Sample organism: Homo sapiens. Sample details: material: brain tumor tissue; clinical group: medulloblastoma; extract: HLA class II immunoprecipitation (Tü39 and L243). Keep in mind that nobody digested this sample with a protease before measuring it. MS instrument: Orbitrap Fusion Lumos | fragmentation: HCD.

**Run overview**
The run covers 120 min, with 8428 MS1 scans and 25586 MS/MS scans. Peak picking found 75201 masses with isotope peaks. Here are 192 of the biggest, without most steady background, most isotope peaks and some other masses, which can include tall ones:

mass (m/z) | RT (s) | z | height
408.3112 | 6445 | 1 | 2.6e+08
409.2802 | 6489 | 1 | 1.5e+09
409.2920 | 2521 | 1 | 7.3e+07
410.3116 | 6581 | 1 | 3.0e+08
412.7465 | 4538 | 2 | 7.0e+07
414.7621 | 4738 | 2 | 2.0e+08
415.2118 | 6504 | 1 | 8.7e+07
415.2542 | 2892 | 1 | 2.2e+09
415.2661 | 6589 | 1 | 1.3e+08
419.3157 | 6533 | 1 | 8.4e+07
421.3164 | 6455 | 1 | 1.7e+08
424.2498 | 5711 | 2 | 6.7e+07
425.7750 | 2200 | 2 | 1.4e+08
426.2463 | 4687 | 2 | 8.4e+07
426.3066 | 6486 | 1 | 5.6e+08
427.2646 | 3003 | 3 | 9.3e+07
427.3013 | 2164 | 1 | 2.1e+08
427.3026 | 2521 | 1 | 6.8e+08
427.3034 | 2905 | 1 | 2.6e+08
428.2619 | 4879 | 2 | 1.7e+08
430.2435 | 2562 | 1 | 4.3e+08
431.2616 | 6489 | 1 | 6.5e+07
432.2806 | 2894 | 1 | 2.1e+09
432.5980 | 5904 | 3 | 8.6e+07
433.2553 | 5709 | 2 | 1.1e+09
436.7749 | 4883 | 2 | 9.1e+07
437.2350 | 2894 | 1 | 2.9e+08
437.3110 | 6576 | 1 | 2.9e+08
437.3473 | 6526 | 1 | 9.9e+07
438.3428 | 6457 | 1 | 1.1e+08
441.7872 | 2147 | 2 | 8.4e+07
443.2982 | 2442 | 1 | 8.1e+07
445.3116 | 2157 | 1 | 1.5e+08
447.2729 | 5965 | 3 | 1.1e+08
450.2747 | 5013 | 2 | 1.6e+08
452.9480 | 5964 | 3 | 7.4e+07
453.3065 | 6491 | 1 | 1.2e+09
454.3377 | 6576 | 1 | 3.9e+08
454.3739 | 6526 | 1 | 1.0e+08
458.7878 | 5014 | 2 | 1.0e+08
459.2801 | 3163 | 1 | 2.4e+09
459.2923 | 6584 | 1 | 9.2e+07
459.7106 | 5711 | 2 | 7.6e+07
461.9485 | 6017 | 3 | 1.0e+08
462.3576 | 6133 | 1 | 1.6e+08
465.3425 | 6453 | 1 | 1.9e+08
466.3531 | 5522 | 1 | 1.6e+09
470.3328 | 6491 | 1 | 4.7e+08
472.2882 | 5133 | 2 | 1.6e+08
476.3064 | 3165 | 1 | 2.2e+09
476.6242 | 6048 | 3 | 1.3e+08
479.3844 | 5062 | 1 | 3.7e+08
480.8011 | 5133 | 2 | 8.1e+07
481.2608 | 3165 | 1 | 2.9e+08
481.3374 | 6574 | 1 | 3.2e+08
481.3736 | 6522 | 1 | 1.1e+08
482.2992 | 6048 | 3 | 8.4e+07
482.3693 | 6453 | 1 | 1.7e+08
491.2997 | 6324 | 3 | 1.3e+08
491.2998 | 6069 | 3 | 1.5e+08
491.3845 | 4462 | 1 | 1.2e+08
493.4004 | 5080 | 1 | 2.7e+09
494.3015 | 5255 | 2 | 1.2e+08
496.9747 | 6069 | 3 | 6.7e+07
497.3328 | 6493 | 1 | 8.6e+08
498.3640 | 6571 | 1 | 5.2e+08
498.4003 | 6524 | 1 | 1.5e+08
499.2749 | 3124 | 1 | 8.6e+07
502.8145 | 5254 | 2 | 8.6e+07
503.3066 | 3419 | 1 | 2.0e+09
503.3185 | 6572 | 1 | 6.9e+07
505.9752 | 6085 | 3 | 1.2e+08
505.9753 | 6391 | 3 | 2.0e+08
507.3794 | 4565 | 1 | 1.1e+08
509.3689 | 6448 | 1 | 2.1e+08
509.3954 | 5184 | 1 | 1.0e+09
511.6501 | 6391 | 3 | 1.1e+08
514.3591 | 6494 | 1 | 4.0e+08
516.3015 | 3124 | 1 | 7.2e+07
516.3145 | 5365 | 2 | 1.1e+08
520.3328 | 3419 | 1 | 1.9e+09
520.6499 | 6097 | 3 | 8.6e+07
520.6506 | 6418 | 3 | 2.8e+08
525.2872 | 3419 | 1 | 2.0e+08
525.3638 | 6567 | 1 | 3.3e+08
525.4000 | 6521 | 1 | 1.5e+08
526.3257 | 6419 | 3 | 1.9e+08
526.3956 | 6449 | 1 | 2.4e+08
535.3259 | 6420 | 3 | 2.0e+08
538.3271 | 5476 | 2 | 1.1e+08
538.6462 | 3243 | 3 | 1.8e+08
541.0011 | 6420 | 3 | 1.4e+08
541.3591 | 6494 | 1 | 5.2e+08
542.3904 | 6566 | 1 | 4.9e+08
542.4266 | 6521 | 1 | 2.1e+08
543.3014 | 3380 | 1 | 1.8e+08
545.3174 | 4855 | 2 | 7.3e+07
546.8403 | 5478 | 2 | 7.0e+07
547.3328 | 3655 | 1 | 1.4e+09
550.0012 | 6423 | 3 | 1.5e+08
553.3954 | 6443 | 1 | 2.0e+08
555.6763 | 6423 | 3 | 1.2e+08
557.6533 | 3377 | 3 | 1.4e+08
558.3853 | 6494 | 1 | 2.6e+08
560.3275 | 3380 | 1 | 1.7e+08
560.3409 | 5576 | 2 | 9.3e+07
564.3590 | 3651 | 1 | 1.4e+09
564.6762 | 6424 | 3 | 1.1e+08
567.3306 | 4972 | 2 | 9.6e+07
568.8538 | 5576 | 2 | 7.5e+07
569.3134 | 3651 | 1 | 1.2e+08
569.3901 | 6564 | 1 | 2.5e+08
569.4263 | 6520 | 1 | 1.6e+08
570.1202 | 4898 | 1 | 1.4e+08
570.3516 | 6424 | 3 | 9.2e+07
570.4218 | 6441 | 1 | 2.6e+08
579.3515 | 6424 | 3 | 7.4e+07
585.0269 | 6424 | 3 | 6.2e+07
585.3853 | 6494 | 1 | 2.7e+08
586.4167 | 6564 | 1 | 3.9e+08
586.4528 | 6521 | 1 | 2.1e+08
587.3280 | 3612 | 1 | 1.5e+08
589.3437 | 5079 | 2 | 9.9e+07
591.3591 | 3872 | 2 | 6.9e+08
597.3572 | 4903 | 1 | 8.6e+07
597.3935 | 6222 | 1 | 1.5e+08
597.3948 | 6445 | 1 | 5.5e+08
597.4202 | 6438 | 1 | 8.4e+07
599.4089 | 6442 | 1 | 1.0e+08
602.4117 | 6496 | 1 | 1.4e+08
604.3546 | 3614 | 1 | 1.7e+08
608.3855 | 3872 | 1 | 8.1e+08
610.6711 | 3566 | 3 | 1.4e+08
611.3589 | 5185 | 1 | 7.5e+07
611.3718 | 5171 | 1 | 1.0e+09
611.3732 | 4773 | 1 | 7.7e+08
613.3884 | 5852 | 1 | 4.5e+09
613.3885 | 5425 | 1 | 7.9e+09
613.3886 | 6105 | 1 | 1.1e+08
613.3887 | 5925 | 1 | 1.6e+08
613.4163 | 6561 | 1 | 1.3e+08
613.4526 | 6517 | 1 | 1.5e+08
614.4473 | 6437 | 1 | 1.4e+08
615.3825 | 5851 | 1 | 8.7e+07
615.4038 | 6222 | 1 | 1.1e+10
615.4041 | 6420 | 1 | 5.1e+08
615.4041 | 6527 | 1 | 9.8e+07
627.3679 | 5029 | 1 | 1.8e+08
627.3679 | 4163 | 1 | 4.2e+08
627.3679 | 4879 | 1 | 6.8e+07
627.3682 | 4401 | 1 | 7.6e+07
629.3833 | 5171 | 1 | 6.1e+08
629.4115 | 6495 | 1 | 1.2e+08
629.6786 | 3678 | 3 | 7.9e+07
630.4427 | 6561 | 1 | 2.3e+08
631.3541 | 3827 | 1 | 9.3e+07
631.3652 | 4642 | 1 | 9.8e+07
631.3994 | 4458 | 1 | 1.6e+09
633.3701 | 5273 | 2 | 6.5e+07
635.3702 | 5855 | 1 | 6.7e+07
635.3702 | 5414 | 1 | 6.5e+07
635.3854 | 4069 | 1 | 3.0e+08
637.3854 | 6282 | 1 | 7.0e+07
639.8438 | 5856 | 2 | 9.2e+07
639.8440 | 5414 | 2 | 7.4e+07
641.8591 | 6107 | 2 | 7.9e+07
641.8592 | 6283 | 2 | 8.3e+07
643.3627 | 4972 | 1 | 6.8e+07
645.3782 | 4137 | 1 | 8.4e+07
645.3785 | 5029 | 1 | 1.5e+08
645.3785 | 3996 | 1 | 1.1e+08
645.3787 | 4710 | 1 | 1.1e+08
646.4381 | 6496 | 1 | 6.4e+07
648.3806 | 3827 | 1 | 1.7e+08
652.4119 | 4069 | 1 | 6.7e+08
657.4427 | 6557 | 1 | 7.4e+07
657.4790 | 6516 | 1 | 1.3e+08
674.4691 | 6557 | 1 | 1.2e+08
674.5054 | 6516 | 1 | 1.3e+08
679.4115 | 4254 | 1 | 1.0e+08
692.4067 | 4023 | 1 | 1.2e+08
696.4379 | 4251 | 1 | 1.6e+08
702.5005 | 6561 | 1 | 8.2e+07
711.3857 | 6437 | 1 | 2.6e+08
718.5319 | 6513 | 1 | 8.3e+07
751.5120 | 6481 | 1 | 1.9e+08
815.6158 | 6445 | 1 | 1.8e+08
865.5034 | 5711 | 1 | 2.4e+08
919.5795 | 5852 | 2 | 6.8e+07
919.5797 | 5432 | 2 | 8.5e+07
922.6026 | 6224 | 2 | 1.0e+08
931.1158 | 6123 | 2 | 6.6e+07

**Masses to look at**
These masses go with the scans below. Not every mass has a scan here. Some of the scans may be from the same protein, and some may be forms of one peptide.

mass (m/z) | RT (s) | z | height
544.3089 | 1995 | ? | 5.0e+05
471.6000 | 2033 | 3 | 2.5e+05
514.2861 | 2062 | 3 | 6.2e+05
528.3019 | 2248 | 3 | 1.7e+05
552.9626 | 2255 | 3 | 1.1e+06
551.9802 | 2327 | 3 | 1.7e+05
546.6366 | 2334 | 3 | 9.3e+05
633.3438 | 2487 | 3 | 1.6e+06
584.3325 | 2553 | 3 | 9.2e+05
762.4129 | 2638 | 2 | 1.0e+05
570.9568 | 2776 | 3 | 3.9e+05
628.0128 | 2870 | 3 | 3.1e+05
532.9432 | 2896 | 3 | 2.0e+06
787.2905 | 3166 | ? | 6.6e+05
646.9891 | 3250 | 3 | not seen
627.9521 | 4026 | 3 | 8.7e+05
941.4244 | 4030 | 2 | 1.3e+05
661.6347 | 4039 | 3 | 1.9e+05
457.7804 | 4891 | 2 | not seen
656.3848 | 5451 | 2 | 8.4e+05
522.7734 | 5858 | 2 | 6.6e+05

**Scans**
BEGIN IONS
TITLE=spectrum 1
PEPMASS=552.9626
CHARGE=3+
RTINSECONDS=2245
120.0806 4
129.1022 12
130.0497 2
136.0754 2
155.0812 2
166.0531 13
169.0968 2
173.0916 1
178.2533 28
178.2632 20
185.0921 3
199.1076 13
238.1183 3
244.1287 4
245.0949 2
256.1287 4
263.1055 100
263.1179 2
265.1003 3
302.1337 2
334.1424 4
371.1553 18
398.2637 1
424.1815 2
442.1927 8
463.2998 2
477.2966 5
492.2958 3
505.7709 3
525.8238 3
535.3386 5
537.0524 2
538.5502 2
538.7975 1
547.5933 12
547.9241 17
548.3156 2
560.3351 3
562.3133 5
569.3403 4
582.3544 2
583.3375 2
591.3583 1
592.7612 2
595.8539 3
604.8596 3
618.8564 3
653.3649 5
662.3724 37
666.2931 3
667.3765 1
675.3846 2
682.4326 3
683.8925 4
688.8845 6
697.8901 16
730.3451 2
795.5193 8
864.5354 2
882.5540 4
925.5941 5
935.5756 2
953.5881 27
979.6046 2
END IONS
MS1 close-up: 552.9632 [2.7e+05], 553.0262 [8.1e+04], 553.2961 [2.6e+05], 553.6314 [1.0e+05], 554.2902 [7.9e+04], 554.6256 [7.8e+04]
Ranked matches:
1. GGAKRVIISAPSADAPM[Oxidation], near certain
From: Glyceraldehyde-3-phosphate dehydrogenase (GAPDH, P04406)
Matched peaks: 166.0531 is y1; 263.1055 is y2; 334.1424 is y3; 682.4326 is b7; 795.5193 is b8; 398.2637 is b8++; 882.5540 is b9; 953.5881 is b10; 477.2966 is b10++; 525.8238 is b11++; 569.3403 is b12++; 604.8596 is b13++; 662.3724 is b14++; 697.8901 is b15++; 199.1076 is y2-CH4SO; 245.0949 is y2-H2O; 864.5354 is b9-H2O; 935.5756 is b10-H2O; 560.3351 is b12-H2O++; 595.8539 is b13-H2O++; 653.3649 is b14-H2O++; 688.8845 is b15-H2O++; 925.5941 is a10; 169.0968 is internal AP; 185.0921 is internal PS; 238.1183 is internal SAP-H2O; 256.1287 is internal SAP; 371.1553 is internal PSAD; 442.1927 is internal PSADA

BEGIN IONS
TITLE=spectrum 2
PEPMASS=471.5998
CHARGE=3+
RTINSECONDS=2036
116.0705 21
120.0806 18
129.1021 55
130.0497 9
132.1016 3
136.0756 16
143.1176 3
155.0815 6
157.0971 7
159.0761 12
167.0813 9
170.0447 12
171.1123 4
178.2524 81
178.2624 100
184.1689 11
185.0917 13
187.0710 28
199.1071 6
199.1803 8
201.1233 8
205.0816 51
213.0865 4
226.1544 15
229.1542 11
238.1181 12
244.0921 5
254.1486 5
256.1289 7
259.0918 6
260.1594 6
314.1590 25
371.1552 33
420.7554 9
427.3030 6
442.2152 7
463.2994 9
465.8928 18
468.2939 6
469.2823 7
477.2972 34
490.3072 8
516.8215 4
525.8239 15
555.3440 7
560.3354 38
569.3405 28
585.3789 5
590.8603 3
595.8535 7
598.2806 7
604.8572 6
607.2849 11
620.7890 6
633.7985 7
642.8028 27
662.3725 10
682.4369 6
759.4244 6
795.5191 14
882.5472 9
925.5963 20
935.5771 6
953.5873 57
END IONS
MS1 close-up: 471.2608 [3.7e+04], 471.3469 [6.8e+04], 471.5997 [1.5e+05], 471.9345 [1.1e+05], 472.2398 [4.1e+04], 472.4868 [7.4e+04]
Relative to scan 1, this peptide measures about 244.09 Da lighter. The peaks in common include scan 1's b7, b8, b9, b10, b10++, b11++, b13++ and b14++.
Ranked matches:
1. GGAKRVIISAPSADA, near certain
From: Glyceraldehyde-3-phosphate dehydrogenase (GAPDH, P04406)
Matched peaks: 205.0816 is y2; 682.4369 is b7; 795.5191 is b8; 882.5472 is b9; 953.5873 is b10; 477.2972 is b10++; 525.8239 is b11++; 604.8572 is b13++; 662.3725 is b14++; 187.0710 is y2-H2O; 935.5771 is b10-H2O; 468.2939 is b10-H2O++; 516.8215 is b11-H2O++; 560.3354 is b12-H2O++; 595.8535 is b13-H2O++; 925.5963 is a10; 238.1181 is internal SAP-H2O; 256.1289 is internal SAP; 371.1552 is internal PSAD

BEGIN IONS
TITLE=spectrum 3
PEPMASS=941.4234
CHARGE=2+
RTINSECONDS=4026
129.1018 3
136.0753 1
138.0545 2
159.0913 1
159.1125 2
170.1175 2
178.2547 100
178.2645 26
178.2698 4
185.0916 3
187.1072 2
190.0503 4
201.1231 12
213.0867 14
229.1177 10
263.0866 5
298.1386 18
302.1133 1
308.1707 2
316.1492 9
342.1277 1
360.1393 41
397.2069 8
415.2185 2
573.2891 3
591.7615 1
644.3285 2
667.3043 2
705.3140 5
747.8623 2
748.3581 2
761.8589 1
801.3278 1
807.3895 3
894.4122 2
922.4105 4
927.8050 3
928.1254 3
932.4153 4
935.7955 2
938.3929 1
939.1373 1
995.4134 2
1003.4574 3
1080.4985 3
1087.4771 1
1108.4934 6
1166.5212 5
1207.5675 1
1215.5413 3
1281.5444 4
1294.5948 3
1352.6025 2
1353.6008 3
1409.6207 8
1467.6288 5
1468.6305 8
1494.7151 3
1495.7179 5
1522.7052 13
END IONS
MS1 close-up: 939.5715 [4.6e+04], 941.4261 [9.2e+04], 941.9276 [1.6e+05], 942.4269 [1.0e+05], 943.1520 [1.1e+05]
Ranked matches:
1. DLSVWDYAHQHGIPDE, near certain
From: Cathepsin Z (CTSZ, Q9UBR2)
Matched peaks: 263.0866 is y2; 360.1393 is y3; 667.3043 is y6; 932.4153 is y8; 1003.4574 is y9; 1166.5212 is y10; 1281.5444 is y11; 1467.6288 is y12; 229.1177 is b2; 316.1492 is b3; 415.2185 is b4; 1087.4771 is b9; 1215.5413 is b10; 1352.6025 is b11; 1409.6207 is b12; 705.3140 is b12++; 1522.7052 is b13; 761.8589 is b13++; 342.1277 is y3-H2O; 298.1386 is b3-H2O; 397.2069 is b4-H2O; 201.1231 is a2; 1494.7151 is a13; 159.1125 is internal SV-CO; 185.0916 is internal PD-CO; 187.1072 is internal SV; 213.0867 is internal PD; 302.1133 is internal WD; 308.1707 is internal HGI; 136.0753 is immonium Y; 159.0913 is immonium W; 1353.6008 is b11 isotope; 1468.6305 is y12 isotope; 1495.7179 is a13 isotope

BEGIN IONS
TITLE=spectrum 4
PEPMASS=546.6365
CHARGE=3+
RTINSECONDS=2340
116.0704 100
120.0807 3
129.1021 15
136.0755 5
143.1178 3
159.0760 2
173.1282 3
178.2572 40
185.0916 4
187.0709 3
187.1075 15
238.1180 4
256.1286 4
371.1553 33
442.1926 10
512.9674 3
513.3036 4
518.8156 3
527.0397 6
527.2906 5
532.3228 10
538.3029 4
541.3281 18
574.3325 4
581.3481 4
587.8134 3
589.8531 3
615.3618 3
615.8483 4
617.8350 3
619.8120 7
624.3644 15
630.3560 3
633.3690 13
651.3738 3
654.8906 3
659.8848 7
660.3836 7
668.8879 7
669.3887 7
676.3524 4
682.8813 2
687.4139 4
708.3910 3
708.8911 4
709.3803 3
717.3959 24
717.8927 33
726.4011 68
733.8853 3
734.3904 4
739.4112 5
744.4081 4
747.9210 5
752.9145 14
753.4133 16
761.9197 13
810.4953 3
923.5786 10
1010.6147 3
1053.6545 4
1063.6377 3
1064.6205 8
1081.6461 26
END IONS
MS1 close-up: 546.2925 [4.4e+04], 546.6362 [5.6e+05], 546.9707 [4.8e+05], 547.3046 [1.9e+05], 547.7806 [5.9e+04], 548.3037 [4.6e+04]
Ranked matches:
1. QGGAKRVIISAPSADAP, near certain
From: Glyceraldehyde-3-phosphate dehydrogenase (GAPDH, P04406)
Matched peaks: 116.0704 is y1; 187.1075 is y2; 810.4953 is b8; 923.5786 is b9; 1010.6147 is b10; 1081.6461 is b11; 541.3281 is b11++; 589.8531 is b12++; 633.3690 is b13++; 668.8879 is b14++; 726.4011 is b15++; 761.9197 is b16++; 442.1926 is y5-H2O; 1063.6377 is b11-H2O; 1064.6205 is b11-NH3; 532.3228 is b11-H2O++; 624.3644 is b13-H2O++; 659.8848 is b14-H2O++; 717.3959 is b15-H2O++; 717.8927 is b15-NH3++; 752.9145 is b16-H2O++; 753.4133 is b16-NH3++; 1053.6545 is a11; 159.0760 is internal SA; 185.0916 is internal PS; 187.0709 is internal AD; 238.1180 is internal SAP-H2O; 256.1286 is internal SAP; 371.1553 is internal PSAD; 660.3836 is b14-H2O++ isotope; 669.3887 is b14++ isotope

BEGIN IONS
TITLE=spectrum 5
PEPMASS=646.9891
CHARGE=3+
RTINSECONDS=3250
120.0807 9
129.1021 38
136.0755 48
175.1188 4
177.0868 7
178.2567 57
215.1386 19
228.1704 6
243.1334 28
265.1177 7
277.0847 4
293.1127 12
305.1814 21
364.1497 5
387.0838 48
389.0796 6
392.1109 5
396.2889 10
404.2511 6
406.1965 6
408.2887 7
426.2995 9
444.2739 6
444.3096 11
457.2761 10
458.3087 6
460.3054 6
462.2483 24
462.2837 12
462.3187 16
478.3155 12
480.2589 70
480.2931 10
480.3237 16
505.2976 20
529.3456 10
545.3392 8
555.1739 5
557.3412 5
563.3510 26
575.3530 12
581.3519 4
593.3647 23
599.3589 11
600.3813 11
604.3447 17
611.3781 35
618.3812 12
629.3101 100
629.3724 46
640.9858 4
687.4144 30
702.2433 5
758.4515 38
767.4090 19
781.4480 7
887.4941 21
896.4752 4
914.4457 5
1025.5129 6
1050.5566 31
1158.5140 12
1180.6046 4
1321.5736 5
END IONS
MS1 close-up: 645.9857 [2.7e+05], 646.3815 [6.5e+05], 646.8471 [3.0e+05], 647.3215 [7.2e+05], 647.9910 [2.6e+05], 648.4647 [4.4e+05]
Ranked matches:
1. KQTVFYM[Oxidation]EDYLTVKTG, near certain
From: Protein arginine N-methyltransferase 1 (PRMT1, Q99873)
Matched peaks: 177.0868 is y2; 305.1814 is y3; 404.2511 is y4; 505.2976 is y5; 618.3812 is y6; 781.4480 is y7; 896.4752 is y8; 1025.5129 is y9; 457.2761 is b4; 604.3447 is b5; 767.4090 is b6; 914.4457 is b7; 1158.5140 is b9; 1321.5736 is b10; 120.0807 is b2-H2O++; 640.9858 is prec-H2O+++; 392.1109 is internal M[Oxidation]ED; 555.1739 is internal YM[Oxidation]ED; 136.0755 is immonium Y

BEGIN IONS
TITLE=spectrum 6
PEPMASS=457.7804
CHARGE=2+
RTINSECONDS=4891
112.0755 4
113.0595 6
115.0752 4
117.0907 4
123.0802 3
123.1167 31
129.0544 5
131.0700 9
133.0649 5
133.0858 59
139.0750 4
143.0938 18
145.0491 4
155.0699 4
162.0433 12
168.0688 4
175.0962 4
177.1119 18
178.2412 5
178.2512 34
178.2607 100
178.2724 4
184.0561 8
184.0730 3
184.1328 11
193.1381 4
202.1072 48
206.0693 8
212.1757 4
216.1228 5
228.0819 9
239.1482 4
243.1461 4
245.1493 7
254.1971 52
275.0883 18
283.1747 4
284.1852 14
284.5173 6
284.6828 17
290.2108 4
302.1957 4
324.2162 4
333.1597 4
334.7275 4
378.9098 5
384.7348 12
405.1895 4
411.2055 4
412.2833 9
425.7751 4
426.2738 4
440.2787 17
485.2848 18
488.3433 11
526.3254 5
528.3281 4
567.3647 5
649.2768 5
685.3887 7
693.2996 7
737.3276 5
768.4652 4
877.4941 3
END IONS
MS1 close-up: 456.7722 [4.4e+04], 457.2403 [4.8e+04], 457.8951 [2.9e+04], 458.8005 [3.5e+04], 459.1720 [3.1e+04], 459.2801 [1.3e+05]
Ranked matches: no confident match

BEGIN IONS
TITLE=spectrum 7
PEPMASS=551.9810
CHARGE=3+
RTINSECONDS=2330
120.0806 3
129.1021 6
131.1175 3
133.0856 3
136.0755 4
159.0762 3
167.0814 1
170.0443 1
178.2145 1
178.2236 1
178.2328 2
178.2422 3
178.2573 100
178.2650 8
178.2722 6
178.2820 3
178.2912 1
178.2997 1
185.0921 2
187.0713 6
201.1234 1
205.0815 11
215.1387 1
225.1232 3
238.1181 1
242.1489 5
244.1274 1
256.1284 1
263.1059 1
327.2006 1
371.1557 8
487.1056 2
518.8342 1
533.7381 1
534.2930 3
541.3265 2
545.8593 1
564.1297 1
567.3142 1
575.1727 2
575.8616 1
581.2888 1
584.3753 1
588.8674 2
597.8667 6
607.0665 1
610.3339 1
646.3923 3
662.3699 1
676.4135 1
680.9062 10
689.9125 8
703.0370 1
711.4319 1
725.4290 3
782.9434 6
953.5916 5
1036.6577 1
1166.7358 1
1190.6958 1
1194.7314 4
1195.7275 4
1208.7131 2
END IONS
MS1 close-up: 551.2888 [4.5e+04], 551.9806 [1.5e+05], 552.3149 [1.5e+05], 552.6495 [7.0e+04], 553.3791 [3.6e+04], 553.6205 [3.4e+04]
Compared with scan 2, the neutral mass is about 241.14 Da heavier. The peaks in common include scan 2's y2. Moved by the same mass, divided by the ion's charge: scan 2's b8 to 1036.6577 (b10 here), b10 to 1194.7314 (b12 here), b10++ to 597.8667 (b12++ here), b11++ to 646.3923 (b13++ here), b13++ to 725.4290 (b15++ here).
Ranked matches:
1. LQGGAKRVIISAPSADA, near certain
From: Glyceraldehyde-3-phosphate dehydrogenase (GAPDH, P04406)
Matched peaks: 205.0815 is y2; 242.1489 is b2; 711.4319 is b7; 1036.6577 is b10; 518.8342 is b10++; 1194.7314 is b12; 597.8667 is b12++; 646.3923 is b13++; 689.9125 is b14++; 725.4290 is b15++; 782.9434 is b16++; 187.0713 is y2-H2O; 225.1232 is b2-NH3; 588.8674 is b12-H2O++; 680.9062 is b14-H2O++; 1166.7358 is a12; 238.1181 is internal SAP-H2O; 256.1284 is internal SAP; 371.1557 is internal PSAD; 1195.7275 is b12 isotope

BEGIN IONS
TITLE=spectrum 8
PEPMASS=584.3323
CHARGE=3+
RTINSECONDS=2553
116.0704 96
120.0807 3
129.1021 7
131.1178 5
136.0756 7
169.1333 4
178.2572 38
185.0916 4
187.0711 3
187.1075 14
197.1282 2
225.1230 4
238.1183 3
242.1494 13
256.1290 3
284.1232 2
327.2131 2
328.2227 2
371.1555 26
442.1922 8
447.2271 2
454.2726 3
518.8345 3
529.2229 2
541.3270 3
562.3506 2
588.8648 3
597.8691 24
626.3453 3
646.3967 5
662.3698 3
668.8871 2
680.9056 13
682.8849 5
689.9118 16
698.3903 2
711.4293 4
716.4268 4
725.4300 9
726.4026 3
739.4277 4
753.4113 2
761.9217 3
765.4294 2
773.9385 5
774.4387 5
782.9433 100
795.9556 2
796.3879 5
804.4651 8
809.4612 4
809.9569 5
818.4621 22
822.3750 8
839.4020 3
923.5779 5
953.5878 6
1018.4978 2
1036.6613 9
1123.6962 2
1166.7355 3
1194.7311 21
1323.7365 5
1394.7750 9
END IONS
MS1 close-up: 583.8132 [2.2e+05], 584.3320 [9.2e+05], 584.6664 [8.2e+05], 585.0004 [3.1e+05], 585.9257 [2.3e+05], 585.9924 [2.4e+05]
Compared with scan 7, this peptide measures about 97.05 Da heavier. The peaks in common include scan 7's b10, b10++, b12, b12++, b13++, b14++, b15++ and b16++.
Ranked matches:
1. LQGGAKRVIISAPSADAP, near certain
From: Glyceraldehyde-3-phosphate dehydrogenase (GAPDH, P04406)
Matched peaks: 116.0704 is y1; 187.1075 is y2; 242.1494 is b2; 711.4293 is b7; 923.5779 is b9; 1036.6613 is b10; 518.8345 is b10++; 1123.6962 is b11; 562.3506 is b11++; 1194.7311 is b12; 597.8691 is b12++; 646.3967 is b13++; 689.9118 is b14++; 725.4300 is b15++; 782.9433 is b16++; 818.4621 is b17++; 284.1232 is y3-H2O; 442.1922 is y5-H2O; 225.1230 is b2-NH3; 588.8648 is b12-H2O++; 680.9056 is b14-H2O++; 716.4268 is b15-H2O++; 773.9385 is b16-H2O++; 809.4612 is b17-H2O++; 1166.7355 is a12; 185.0916 is internal PS; 187.0711 is internal AD; 238.1183 is internal SAP-H2O; 256.1290 is internal SAP; 371.1555 is internal PSAD; 774.4387 is b16-H2O++ isotope; 809.9569 is b17-H2O++ isotope

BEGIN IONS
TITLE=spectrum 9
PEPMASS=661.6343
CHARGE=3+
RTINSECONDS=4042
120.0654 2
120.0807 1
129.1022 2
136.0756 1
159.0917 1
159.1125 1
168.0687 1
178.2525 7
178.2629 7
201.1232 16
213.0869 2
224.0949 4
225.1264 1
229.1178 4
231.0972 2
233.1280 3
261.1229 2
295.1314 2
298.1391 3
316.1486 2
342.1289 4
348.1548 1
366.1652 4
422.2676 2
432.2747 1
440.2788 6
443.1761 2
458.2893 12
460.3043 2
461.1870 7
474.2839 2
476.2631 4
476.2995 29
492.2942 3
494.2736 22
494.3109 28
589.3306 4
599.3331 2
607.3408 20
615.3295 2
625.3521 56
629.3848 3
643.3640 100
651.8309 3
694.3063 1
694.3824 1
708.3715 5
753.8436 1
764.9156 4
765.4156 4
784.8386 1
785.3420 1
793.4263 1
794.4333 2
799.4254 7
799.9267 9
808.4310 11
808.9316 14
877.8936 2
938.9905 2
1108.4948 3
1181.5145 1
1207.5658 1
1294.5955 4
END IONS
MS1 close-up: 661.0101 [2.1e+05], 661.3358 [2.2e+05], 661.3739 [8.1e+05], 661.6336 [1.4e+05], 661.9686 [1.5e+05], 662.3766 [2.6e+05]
Relative to scan 3, the neutral mass is about 101.05 Da heavier. Shared peaks include that scan's b2 and b3. Shifted by that mass: that scan's y3 to 461.1870 (y4 here).
Ranked matches:
1. DLSVWDYAHQHGIPDET, very likely
From: Cathepsin Z (CTSZ, Q9UBR2)
Matched peaks: 120.0654 is y1; 461.1870 is y4; 784.8386 is y13++; 877.8936 is y15++; 229.1178 is b2; 316.1486 is b3; 231.0972 is y2-H2O; 443.1761 is y4-H2O; 298.1391 is b3-H2O; 201.1232 is a2; 136.0756 is immonium Y; 159.0917 is immonium W; 785.3420 is y13++ isotope

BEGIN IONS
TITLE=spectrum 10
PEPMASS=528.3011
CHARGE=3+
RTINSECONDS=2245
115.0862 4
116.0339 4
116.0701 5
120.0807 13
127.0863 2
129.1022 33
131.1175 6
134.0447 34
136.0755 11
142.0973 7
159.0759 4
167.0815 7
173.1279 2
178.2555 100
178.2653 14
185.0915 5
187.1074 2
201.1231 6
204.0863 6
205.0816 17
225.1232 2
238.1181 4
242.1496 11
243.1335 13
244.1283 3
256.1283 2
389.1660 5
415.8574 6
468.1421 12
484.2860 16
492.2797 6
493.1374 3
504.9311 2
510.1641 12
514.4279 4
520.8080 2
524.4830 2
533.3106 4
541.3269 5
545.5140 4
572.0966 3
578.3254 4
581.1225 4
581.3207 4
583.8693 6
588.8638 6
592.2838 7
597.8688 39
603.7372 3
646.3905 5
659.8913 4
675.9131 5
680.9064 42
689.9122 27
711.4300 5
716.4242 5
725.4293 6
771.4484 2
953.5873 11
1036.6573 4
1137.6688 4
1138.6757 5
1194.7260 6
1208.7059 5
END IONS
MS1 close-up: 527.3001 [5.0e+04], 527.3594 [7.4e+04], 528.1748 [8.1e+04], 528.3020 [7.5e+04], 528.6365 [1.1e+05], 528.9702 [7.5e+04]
Compared with scan 7, the neutral mass is about 71.04 Da lighter. The peaks in common include scan 7's b2, b7, b10, b12, b12++, b13++, b14++ and b15++. Shifted by that mass: scan 7's y2 to 134.0447 (y1 here).
Ranked matches:
1. LQGGAKRVIISAPSAD, very likely
From: Glyceraldehyde-3-phosphate dehydrogenase (GAPDH, P04406)
Matched peaks: 134.0447 is y1; 205.0816 is y2; 389.1660 is y4; 242.1496 is b2; 711.4300 is b7; 1036.6573 is b10; 1194.7260 is b12; 597.8688 is b12++; 646.3905 is b13++; 689.9122 is b14++; 725.4293 is b15++; 116.0339 is y1-H2O; 225.1232 is b2-NH3; 588.8638 is b12-H2O++; 680.9064 is b14-H2O++; 716.4242 is b15-H2O++; 238.1181 is internal SAP-H2O; 256.1283 is internal SAP

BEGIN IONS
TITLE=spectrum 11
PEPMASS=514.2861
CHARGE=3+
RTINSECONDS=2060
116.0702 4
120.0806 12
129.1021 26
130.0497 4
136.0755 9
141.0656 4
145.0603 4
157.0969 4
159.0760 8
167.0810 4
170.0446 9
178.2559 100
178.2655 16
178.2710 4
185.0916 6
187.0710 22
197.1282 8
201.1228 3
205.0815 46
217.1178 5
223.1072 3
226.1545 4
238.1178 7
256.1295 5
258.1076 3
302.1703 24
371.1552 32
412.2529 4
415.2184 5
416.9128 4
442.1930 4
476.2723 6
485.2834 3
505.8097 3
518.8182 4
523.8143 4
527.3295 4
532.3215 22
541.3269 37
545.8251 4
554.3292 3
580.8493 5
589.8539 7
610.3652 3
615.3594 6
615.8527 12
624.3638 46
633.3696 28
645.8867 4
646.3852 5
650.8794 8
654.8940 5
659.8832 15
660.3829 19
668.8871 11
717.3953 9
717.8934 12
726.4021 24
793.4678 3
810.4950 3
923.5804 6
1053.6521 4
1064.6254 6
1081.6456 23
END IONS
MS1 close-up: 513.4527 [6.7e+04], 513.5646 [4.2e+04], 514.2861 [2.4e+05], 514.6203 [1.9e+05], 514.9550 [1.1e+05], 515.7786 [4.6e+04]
Against scan 4, the neutral mass is about 97.05 Da lighter. Shared peaks include scan 4's b8, b9, b11, b11++, b12++, b13++, b14++ and b15++.
Ranked matches:
1. QGGAKRVIISAPSADA, near certain
From: Glyceraldehyde-3-phosphate dehydrogenase (GAPDH, P04406)
Matched peaks: 205.0815 is y2; 810.4950 is b8; 923.5804 is b9; 505.8097 is b10++; 1081.6456 is b11; 541.3269 is b11++; 589.8539 is b12++; 633.3696 is b13++; 668.8871 is b14++; 726.4021 is b15++; 187.0710 is y2-H2O; 258.1076 is y3-H2O; 442.1930 is y5-H2O; 793.4678 is b8-NH3; 1064.6254 is b11-NH3; 532.3215 is b11-H2O++; 580.8493 is b12-H2O++; 624.3638 is b13-H2O++; 659.8832 is b14-H2O++; 717.3953 is b15-H2O++; 717.8934 is b15-NH3++; 1053.6521 is a11; 141.0656 is internal SA-H2O; 157.0969 is internal PS-CO; 159.0760 is internal SA; 167.0810 is internal PS-H2O; 185.0916 is internal PS; 201.1228 is internal IS; 238.1178 is internal SAP-H2O; 256.1295 is internal SAP; 371.1552 is internal PSAD; 660.3829 is b14-H2O++ isotope

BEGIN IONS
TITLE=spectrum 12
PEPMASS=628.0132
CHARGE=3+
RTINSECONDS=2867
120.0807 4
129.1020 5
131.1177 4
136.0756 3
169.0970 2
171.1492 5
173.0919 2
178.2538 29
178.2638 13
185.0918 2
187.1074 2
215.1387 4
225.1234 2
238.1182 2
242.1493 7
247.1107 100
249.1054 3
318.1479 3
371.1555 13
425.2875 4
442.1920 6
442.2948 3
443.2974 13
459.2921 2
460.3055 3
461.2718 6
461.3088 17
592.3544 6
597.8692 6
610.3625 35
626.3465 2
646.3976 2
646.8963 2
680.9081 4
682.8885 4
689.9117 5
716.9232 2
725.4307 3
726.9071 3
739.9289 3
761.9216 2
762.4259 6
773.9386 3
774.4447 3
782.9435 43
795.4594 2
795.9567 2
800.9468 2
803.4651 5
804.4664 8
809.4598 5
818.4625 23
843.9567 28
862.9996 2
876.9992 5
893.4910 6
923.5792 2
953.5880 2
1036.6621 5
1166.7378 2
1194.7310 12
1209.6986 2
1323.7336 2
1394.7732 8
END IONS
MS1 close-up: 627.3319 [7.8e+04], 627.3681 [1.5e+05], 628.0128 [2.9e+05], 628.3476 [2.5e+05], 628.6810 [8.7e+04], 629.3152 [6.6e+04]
Against scan 8, this peptide measures about 131.04 Da heavier. Shared peaks include that scan's b10, b12, b12++, b13++, b14++, b15++, b16++ and b17++. Shifted by that mass: that scan's y1 to 247.1107 (y2 here), y2 to 318.1479 (y3 here).
Ranked matches:
1. LQGGAKRVIISAPSADAPM, near certain
From: Glyceraldehyde-3-phosphate dehydrogenase (GAPDH, P04406)
Matched peaks: 247.1107 is y2; 318.1479 is y3; 242.1493 is b2; 923.5792 is b9; 1036.6621 is b10; 1194.7310 is b12; 597.8692 is b12++; 646.3976 is b13++; 689.9117 is b14++; 725.4307 is b15++; 782.9435 is b16++; 818.4625 is b17++; 225.1234 is b2-NH3; 680.9081 is b14-H2O++; 716.9232 is b15-NH3++; 773.9386 is b16-H2O++; 809.4598 is b17-H2O++; 1166.7378 is a12; 169.0970 is internal AP; 185.0918 is internal PS; 371.1555 is internal PSAD; 442.1920 is internal PSADA; 646.8963 is b13++ isotope; 774.4447 is b16-H2O++ isotope

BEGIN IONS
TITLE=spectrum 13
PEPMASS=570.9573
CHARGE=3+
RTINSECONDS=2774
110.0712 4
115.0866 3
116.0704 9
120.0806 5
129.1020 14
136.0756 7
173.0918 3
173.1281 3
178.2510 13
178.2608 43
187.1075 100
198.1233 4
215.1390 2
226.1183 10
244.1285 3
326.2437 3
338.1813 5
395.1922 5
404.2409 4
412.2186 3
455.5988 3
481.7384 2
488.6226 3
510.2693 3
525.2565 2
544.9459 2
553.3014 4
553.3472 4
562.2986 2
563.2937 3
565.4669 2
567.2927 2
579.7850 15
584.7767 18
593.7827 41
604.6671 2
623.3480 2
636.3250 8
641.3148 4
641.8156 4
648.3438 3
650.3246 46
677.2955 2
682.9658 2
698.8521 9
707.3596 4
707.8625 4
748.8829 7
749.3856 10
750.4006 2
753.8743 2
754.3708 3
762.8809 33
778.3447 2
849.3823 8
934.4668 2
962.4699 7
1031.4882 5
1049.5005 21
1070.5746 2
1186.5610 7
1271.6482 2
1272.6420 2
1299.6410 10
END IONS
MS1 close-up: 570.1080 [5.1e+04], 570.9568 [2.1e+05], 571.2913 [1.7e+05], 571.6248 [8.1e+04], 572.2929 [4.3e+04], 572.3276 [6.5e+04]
Ranked matches:
1. NDGRAYTAISHIPQPA, near certain
From: Nidogen-2 (NID2, Q14112)
Matched peaks: 187.1075 is y2; 412.2186 is y4; 749.3856 is y7; 677.2955 is b6; 778.3447 is b7; 849.3823 is b8; 962.4699 is b9; 481.7384 is b9++; 1049.5005 is b10; 525.2565 is b10++; 1186.5610 is b11; 593.7827 is b11++; 1299.6410 is b12; 650.3246 is b12++; 698.8521 is b13++; 762.8809 is b14++; 395.1922 is y4-NH3; 1031.4882 is b10-H2O; 584.7767 is b11-H2O++; 641.3148 is b12-H2O++; 641.8156 is b12-NH3++; 753.8743 is b14-H2O++; 754.3708 is b14-NH3++; 934.4668 is a9; 1271.6482 is a12; 173.0918 is internal TA; 198.1233 is internal PQ-CO; 226.1183 is internal PQ; 338.1813 is internal ISH; 110.0712 is immonium H; 136.0756 is immonium Y; 1272.6420 is a12 isotope

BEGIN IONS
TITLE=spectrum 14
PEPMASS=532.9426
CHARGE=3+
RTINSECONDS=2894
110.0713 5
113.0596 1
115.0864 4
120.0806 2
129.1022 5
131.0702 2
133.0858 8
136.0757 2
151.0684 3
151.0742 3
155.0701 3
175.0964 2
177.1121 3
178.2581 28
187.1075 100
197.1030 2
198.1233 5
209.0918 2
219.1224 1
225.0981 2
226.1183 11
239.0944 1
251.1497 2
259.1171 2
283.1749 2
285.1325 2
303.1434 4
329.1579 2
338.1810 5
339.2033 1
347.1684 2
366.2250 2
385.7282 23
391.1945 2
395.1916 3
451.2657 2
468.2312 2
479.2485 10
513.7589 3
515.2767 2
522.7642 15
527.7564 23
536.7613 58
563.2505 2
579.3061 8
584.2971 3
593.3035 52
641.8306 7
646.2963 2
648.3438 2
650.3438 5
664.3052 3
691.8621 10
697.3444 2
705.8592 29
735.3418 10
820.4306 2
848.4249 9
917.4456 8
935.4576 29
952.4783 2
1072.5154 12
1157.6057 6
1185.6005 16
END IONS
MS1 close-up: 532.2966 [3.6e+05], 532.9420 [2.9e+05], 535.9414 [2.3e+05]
Against scan 13, this peptide measures about 114.04 Da lighter. The peaks in common include scan 13's y2. Shifted by that mass, divided by the ion's charge: that scan's b7 to 664.3052 (b6 here), b8 to 735.3418 (b7 here), b9 to 848.4249 (b8 here), b10 to 935.4576 (b9 here), b10++ to 468.2312 (b9++ here).
Ranked matches:
1. DGRAYTAISHIPQPA, near certain
From: Nidogen-2 (NID2, Q14112)
Matched peaks: 187.1075 is y2; 329.1579 is b3; 664.3052 is b6; 735.3418 is b7; 848.4249 is b8; 935.4576 is b9; 468.2312 is b9++; 1072.5154 is b10; 536.7613 is b10++; 1185.6005 is b11; 593.3035 is b11++; 641.8306 is b12++; 705.8592 is b13++; 395.1916 is y4-NH3; 646.2963 is b6-H2O; 917.4456 is b9-H2O; 527.7564 is b10-H2O++; 584.2971 is b11-H2O++; 697.3444 is b13-NH3++; 820.4306 is a8; 1157.6057 is a11; 197.1030 is internal SH-CO; 198.1233 is internal PQ-CO; 225.0981 is internal SH; 226.1183 is internal PQ; 251.1497 is internal HI; 338.1810 is internal ISH; 339.2033 is internal IPQ; 451.2657 is internal ISHI; 110.0713 is immonium H; 136.0757 is immonium Y

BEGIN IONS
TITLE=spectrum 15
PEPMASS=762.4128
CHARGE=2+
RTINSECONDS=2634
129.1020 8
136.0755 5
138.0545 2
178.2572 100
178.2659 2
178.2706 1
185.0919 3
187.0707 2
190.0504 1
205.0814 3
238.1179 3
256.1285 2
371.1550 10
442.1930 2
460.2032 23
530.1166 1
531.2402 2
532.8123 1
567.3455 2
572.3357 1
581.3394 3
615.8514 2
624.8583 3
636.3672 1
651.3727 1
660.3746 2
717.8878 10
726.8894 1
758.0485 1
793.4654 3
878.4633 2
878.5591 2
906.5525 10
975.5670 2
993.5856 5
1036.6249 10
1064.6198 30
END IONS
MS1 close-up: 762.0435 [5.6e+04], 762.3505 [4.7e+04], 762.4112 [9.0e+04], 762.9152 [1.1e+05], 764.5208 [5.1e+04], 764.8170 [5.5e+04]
Against scan 11, the neutral mass is about 17.03 Da lighter. Recurring here: that scan's y2. Moved by the same mass, divided by the ion's charge: scan 11's b8 to 793.4654, b9 to 906.5525, b11 to 1064.6198, b11++ to 532.8123, b12++ to 581.3394.
Ranked matches:
1. [Gln->pyro-Glu]-QGGAKRVIISAPSADA, near certain
From: Glyceraldehyde-3-phosphate dehydrogenase (GAPDH, P04406)
Matched peaks: 205.0814 is y2; 460.2032 is y5; 531.2402 is y6; 793.4654 is b8; 906.5525 is b9; 993.5856 is b10; 1064.6198 is b11; 532.8123 is b11++; 581.3394 is b12++; 624.8583 is b13++; 660.3746 is b14++; 717.8878 is b15++; 187.0707 is y2-H2O; 442.1930 is y5-H2O; 975.5670 is b10-H2O; 572.3357 is b12-H2O++; 615.8514 is b13-H2O++; 651.3727 is b14-H2O++; 878.5591 is a9; 1036.6249 is a11; 185.0919 is internal PS; 238.1179 is internal SAP-H2O; 256.1285 is internal SAP; 371.1550 is internal PSAD

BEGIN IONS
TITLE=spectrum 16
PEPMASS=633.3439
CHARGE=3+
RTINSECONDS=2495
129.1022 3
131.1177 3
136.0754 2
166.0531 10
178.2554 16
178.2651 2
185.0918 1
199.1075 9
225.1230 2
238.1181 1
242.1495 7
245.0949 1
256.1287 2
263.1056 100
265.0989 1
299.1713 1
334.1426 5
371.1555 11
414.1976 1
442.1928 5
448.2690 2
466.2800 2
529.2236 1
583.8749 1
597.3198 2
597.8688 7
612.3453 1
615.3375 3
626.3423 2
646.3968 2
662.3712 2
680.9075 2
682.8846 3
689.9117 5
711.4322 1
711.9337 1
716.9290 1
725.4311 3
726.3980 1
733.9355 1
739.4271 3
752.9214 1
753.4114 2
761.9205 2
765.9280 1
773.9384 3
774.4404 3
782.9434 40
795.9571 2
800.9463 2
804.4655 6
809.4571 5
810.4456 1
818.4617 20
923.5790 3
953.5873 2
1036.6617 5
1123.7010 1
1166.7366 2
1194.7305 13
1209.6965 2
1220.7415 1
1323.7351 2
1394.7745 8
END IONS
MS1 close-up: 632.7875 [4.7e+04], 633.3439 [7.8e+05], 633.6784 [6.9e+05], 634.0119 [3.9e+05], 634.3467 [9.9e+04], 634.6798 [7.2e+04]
Relative to scan 12, the neutral mass is about 15.99 Da heavier. Shared peaks include scan 12's b10, b12, b12++, b13++, b14++, b15++, b16++ and b17++. Moved by the same mass: that scan's y2 to 263.1056, y3 to 334.1426.
Ranked matches:
1. LQGGAKRVIISAPSADAPM[Oxidation], near certain
From: Glyceraldehyde-3-phosphate dehydrogenase (GAPDH, P04406)
Matched peaks: 166.0531 is y1; 263.1056 is y2; 334.1426 is y3; 242.1495 is b2; 299.1713 is b3; 711.4322 is b7; 923.5790 is b9; 1036.6617 is b10; 1123.7010 is b11; 1194.7305 is b12; 597.8688 is b12++; 646.3968 is b13++; 689.9117 is b14++; 725.4311 is b15++; 782.9434 is b16++; 818.4617 is b17++; 199.1075 is y2-CH4SO; 245.0949 is y2-H2O; 225.1230 is b2-NH3; 680.9075 is b14-H2O++; 773.9384 is b16-H2O++; 809.4571 is b17-H2O++; 1166.7366 is a12; 185.0918 is internal PS; 238.1181 is internal SAP-H2O; 256.1287 is internal SAP; 371.1555 is internal PSAD; 442.1928 is internal PSADA; 774.4404 is b16-H2O++ isotope

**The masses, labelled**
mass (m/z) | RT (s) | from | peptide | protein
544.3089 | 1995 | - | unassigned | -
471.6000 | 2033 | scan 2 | GGAKRVIISAPSADA | GAPDH
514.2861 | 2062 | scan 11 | QGGAKRVIISAPSADA | GAPDH
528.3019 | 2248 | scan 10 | LQGGAKRVIISAPSAD | GAPDH
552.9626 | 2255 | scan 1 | GGAKRVIISAPSADAPM[Oxidation] | GAPDH
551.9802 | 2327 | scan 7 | LQGGAKRVIISAPSADA | GAPDH
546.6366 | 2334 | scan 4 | QGGAKRVIISAPSADAP | GAPDH
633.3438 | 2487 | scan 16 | LQGGAKRVIISAPSADAPM[Oxidation] | GAPDH
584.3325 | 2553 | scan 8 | LQGGAKRVIISAPSADAP | GAPDH
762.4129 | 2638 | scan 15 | [Gln->pyro-Glu]-QGGAKRVIISAPSADA | GAPDH
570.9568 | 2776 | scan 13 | NDGRAYTAISHIPQPA | NID2
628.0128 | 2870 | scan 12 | LQGGAKRVIISAPSADAPM | GAPDH
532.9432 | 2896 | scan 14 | DGRAYTAISHIPQPA | NID2
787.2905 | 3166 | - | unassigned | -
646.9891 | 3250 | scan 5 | KQTVFYM[Oxidation]EDYLTVKTG | PRMT1
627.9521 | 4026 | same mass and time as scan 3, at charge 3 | DLSVWDYAHQHGIPDE | CTSZ
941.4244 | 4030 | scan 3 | DLSVWDYAHQHGIPDE | CTSZ
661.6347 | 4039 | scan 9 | DLSVWDYAHQHGIPDET | CTSZ
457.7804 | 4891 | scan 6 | unassigned | -
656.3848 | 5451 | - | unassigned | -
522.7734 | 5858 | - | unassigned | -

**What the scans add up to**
- Scans 1, 2, 4, 7, 8, 10, 11, 12, 15 and 16: 8 peptides of Glyceraldehyde-3-phosphate dehydrogenase (GAPDH, P04406). These scans cover residues 112-130 of its 335 residues.
- Scans 3 and 9: 2 peptides of Cathepsin Z (CTSZ, Q9UBR2). These scans cover residues 137-153 of its 303 residues.
- Scans 13 and 14: 2 peptides of Nidogen-2 (NID2, Q14112). These scans cover residues 561-576 of its 1375 residues.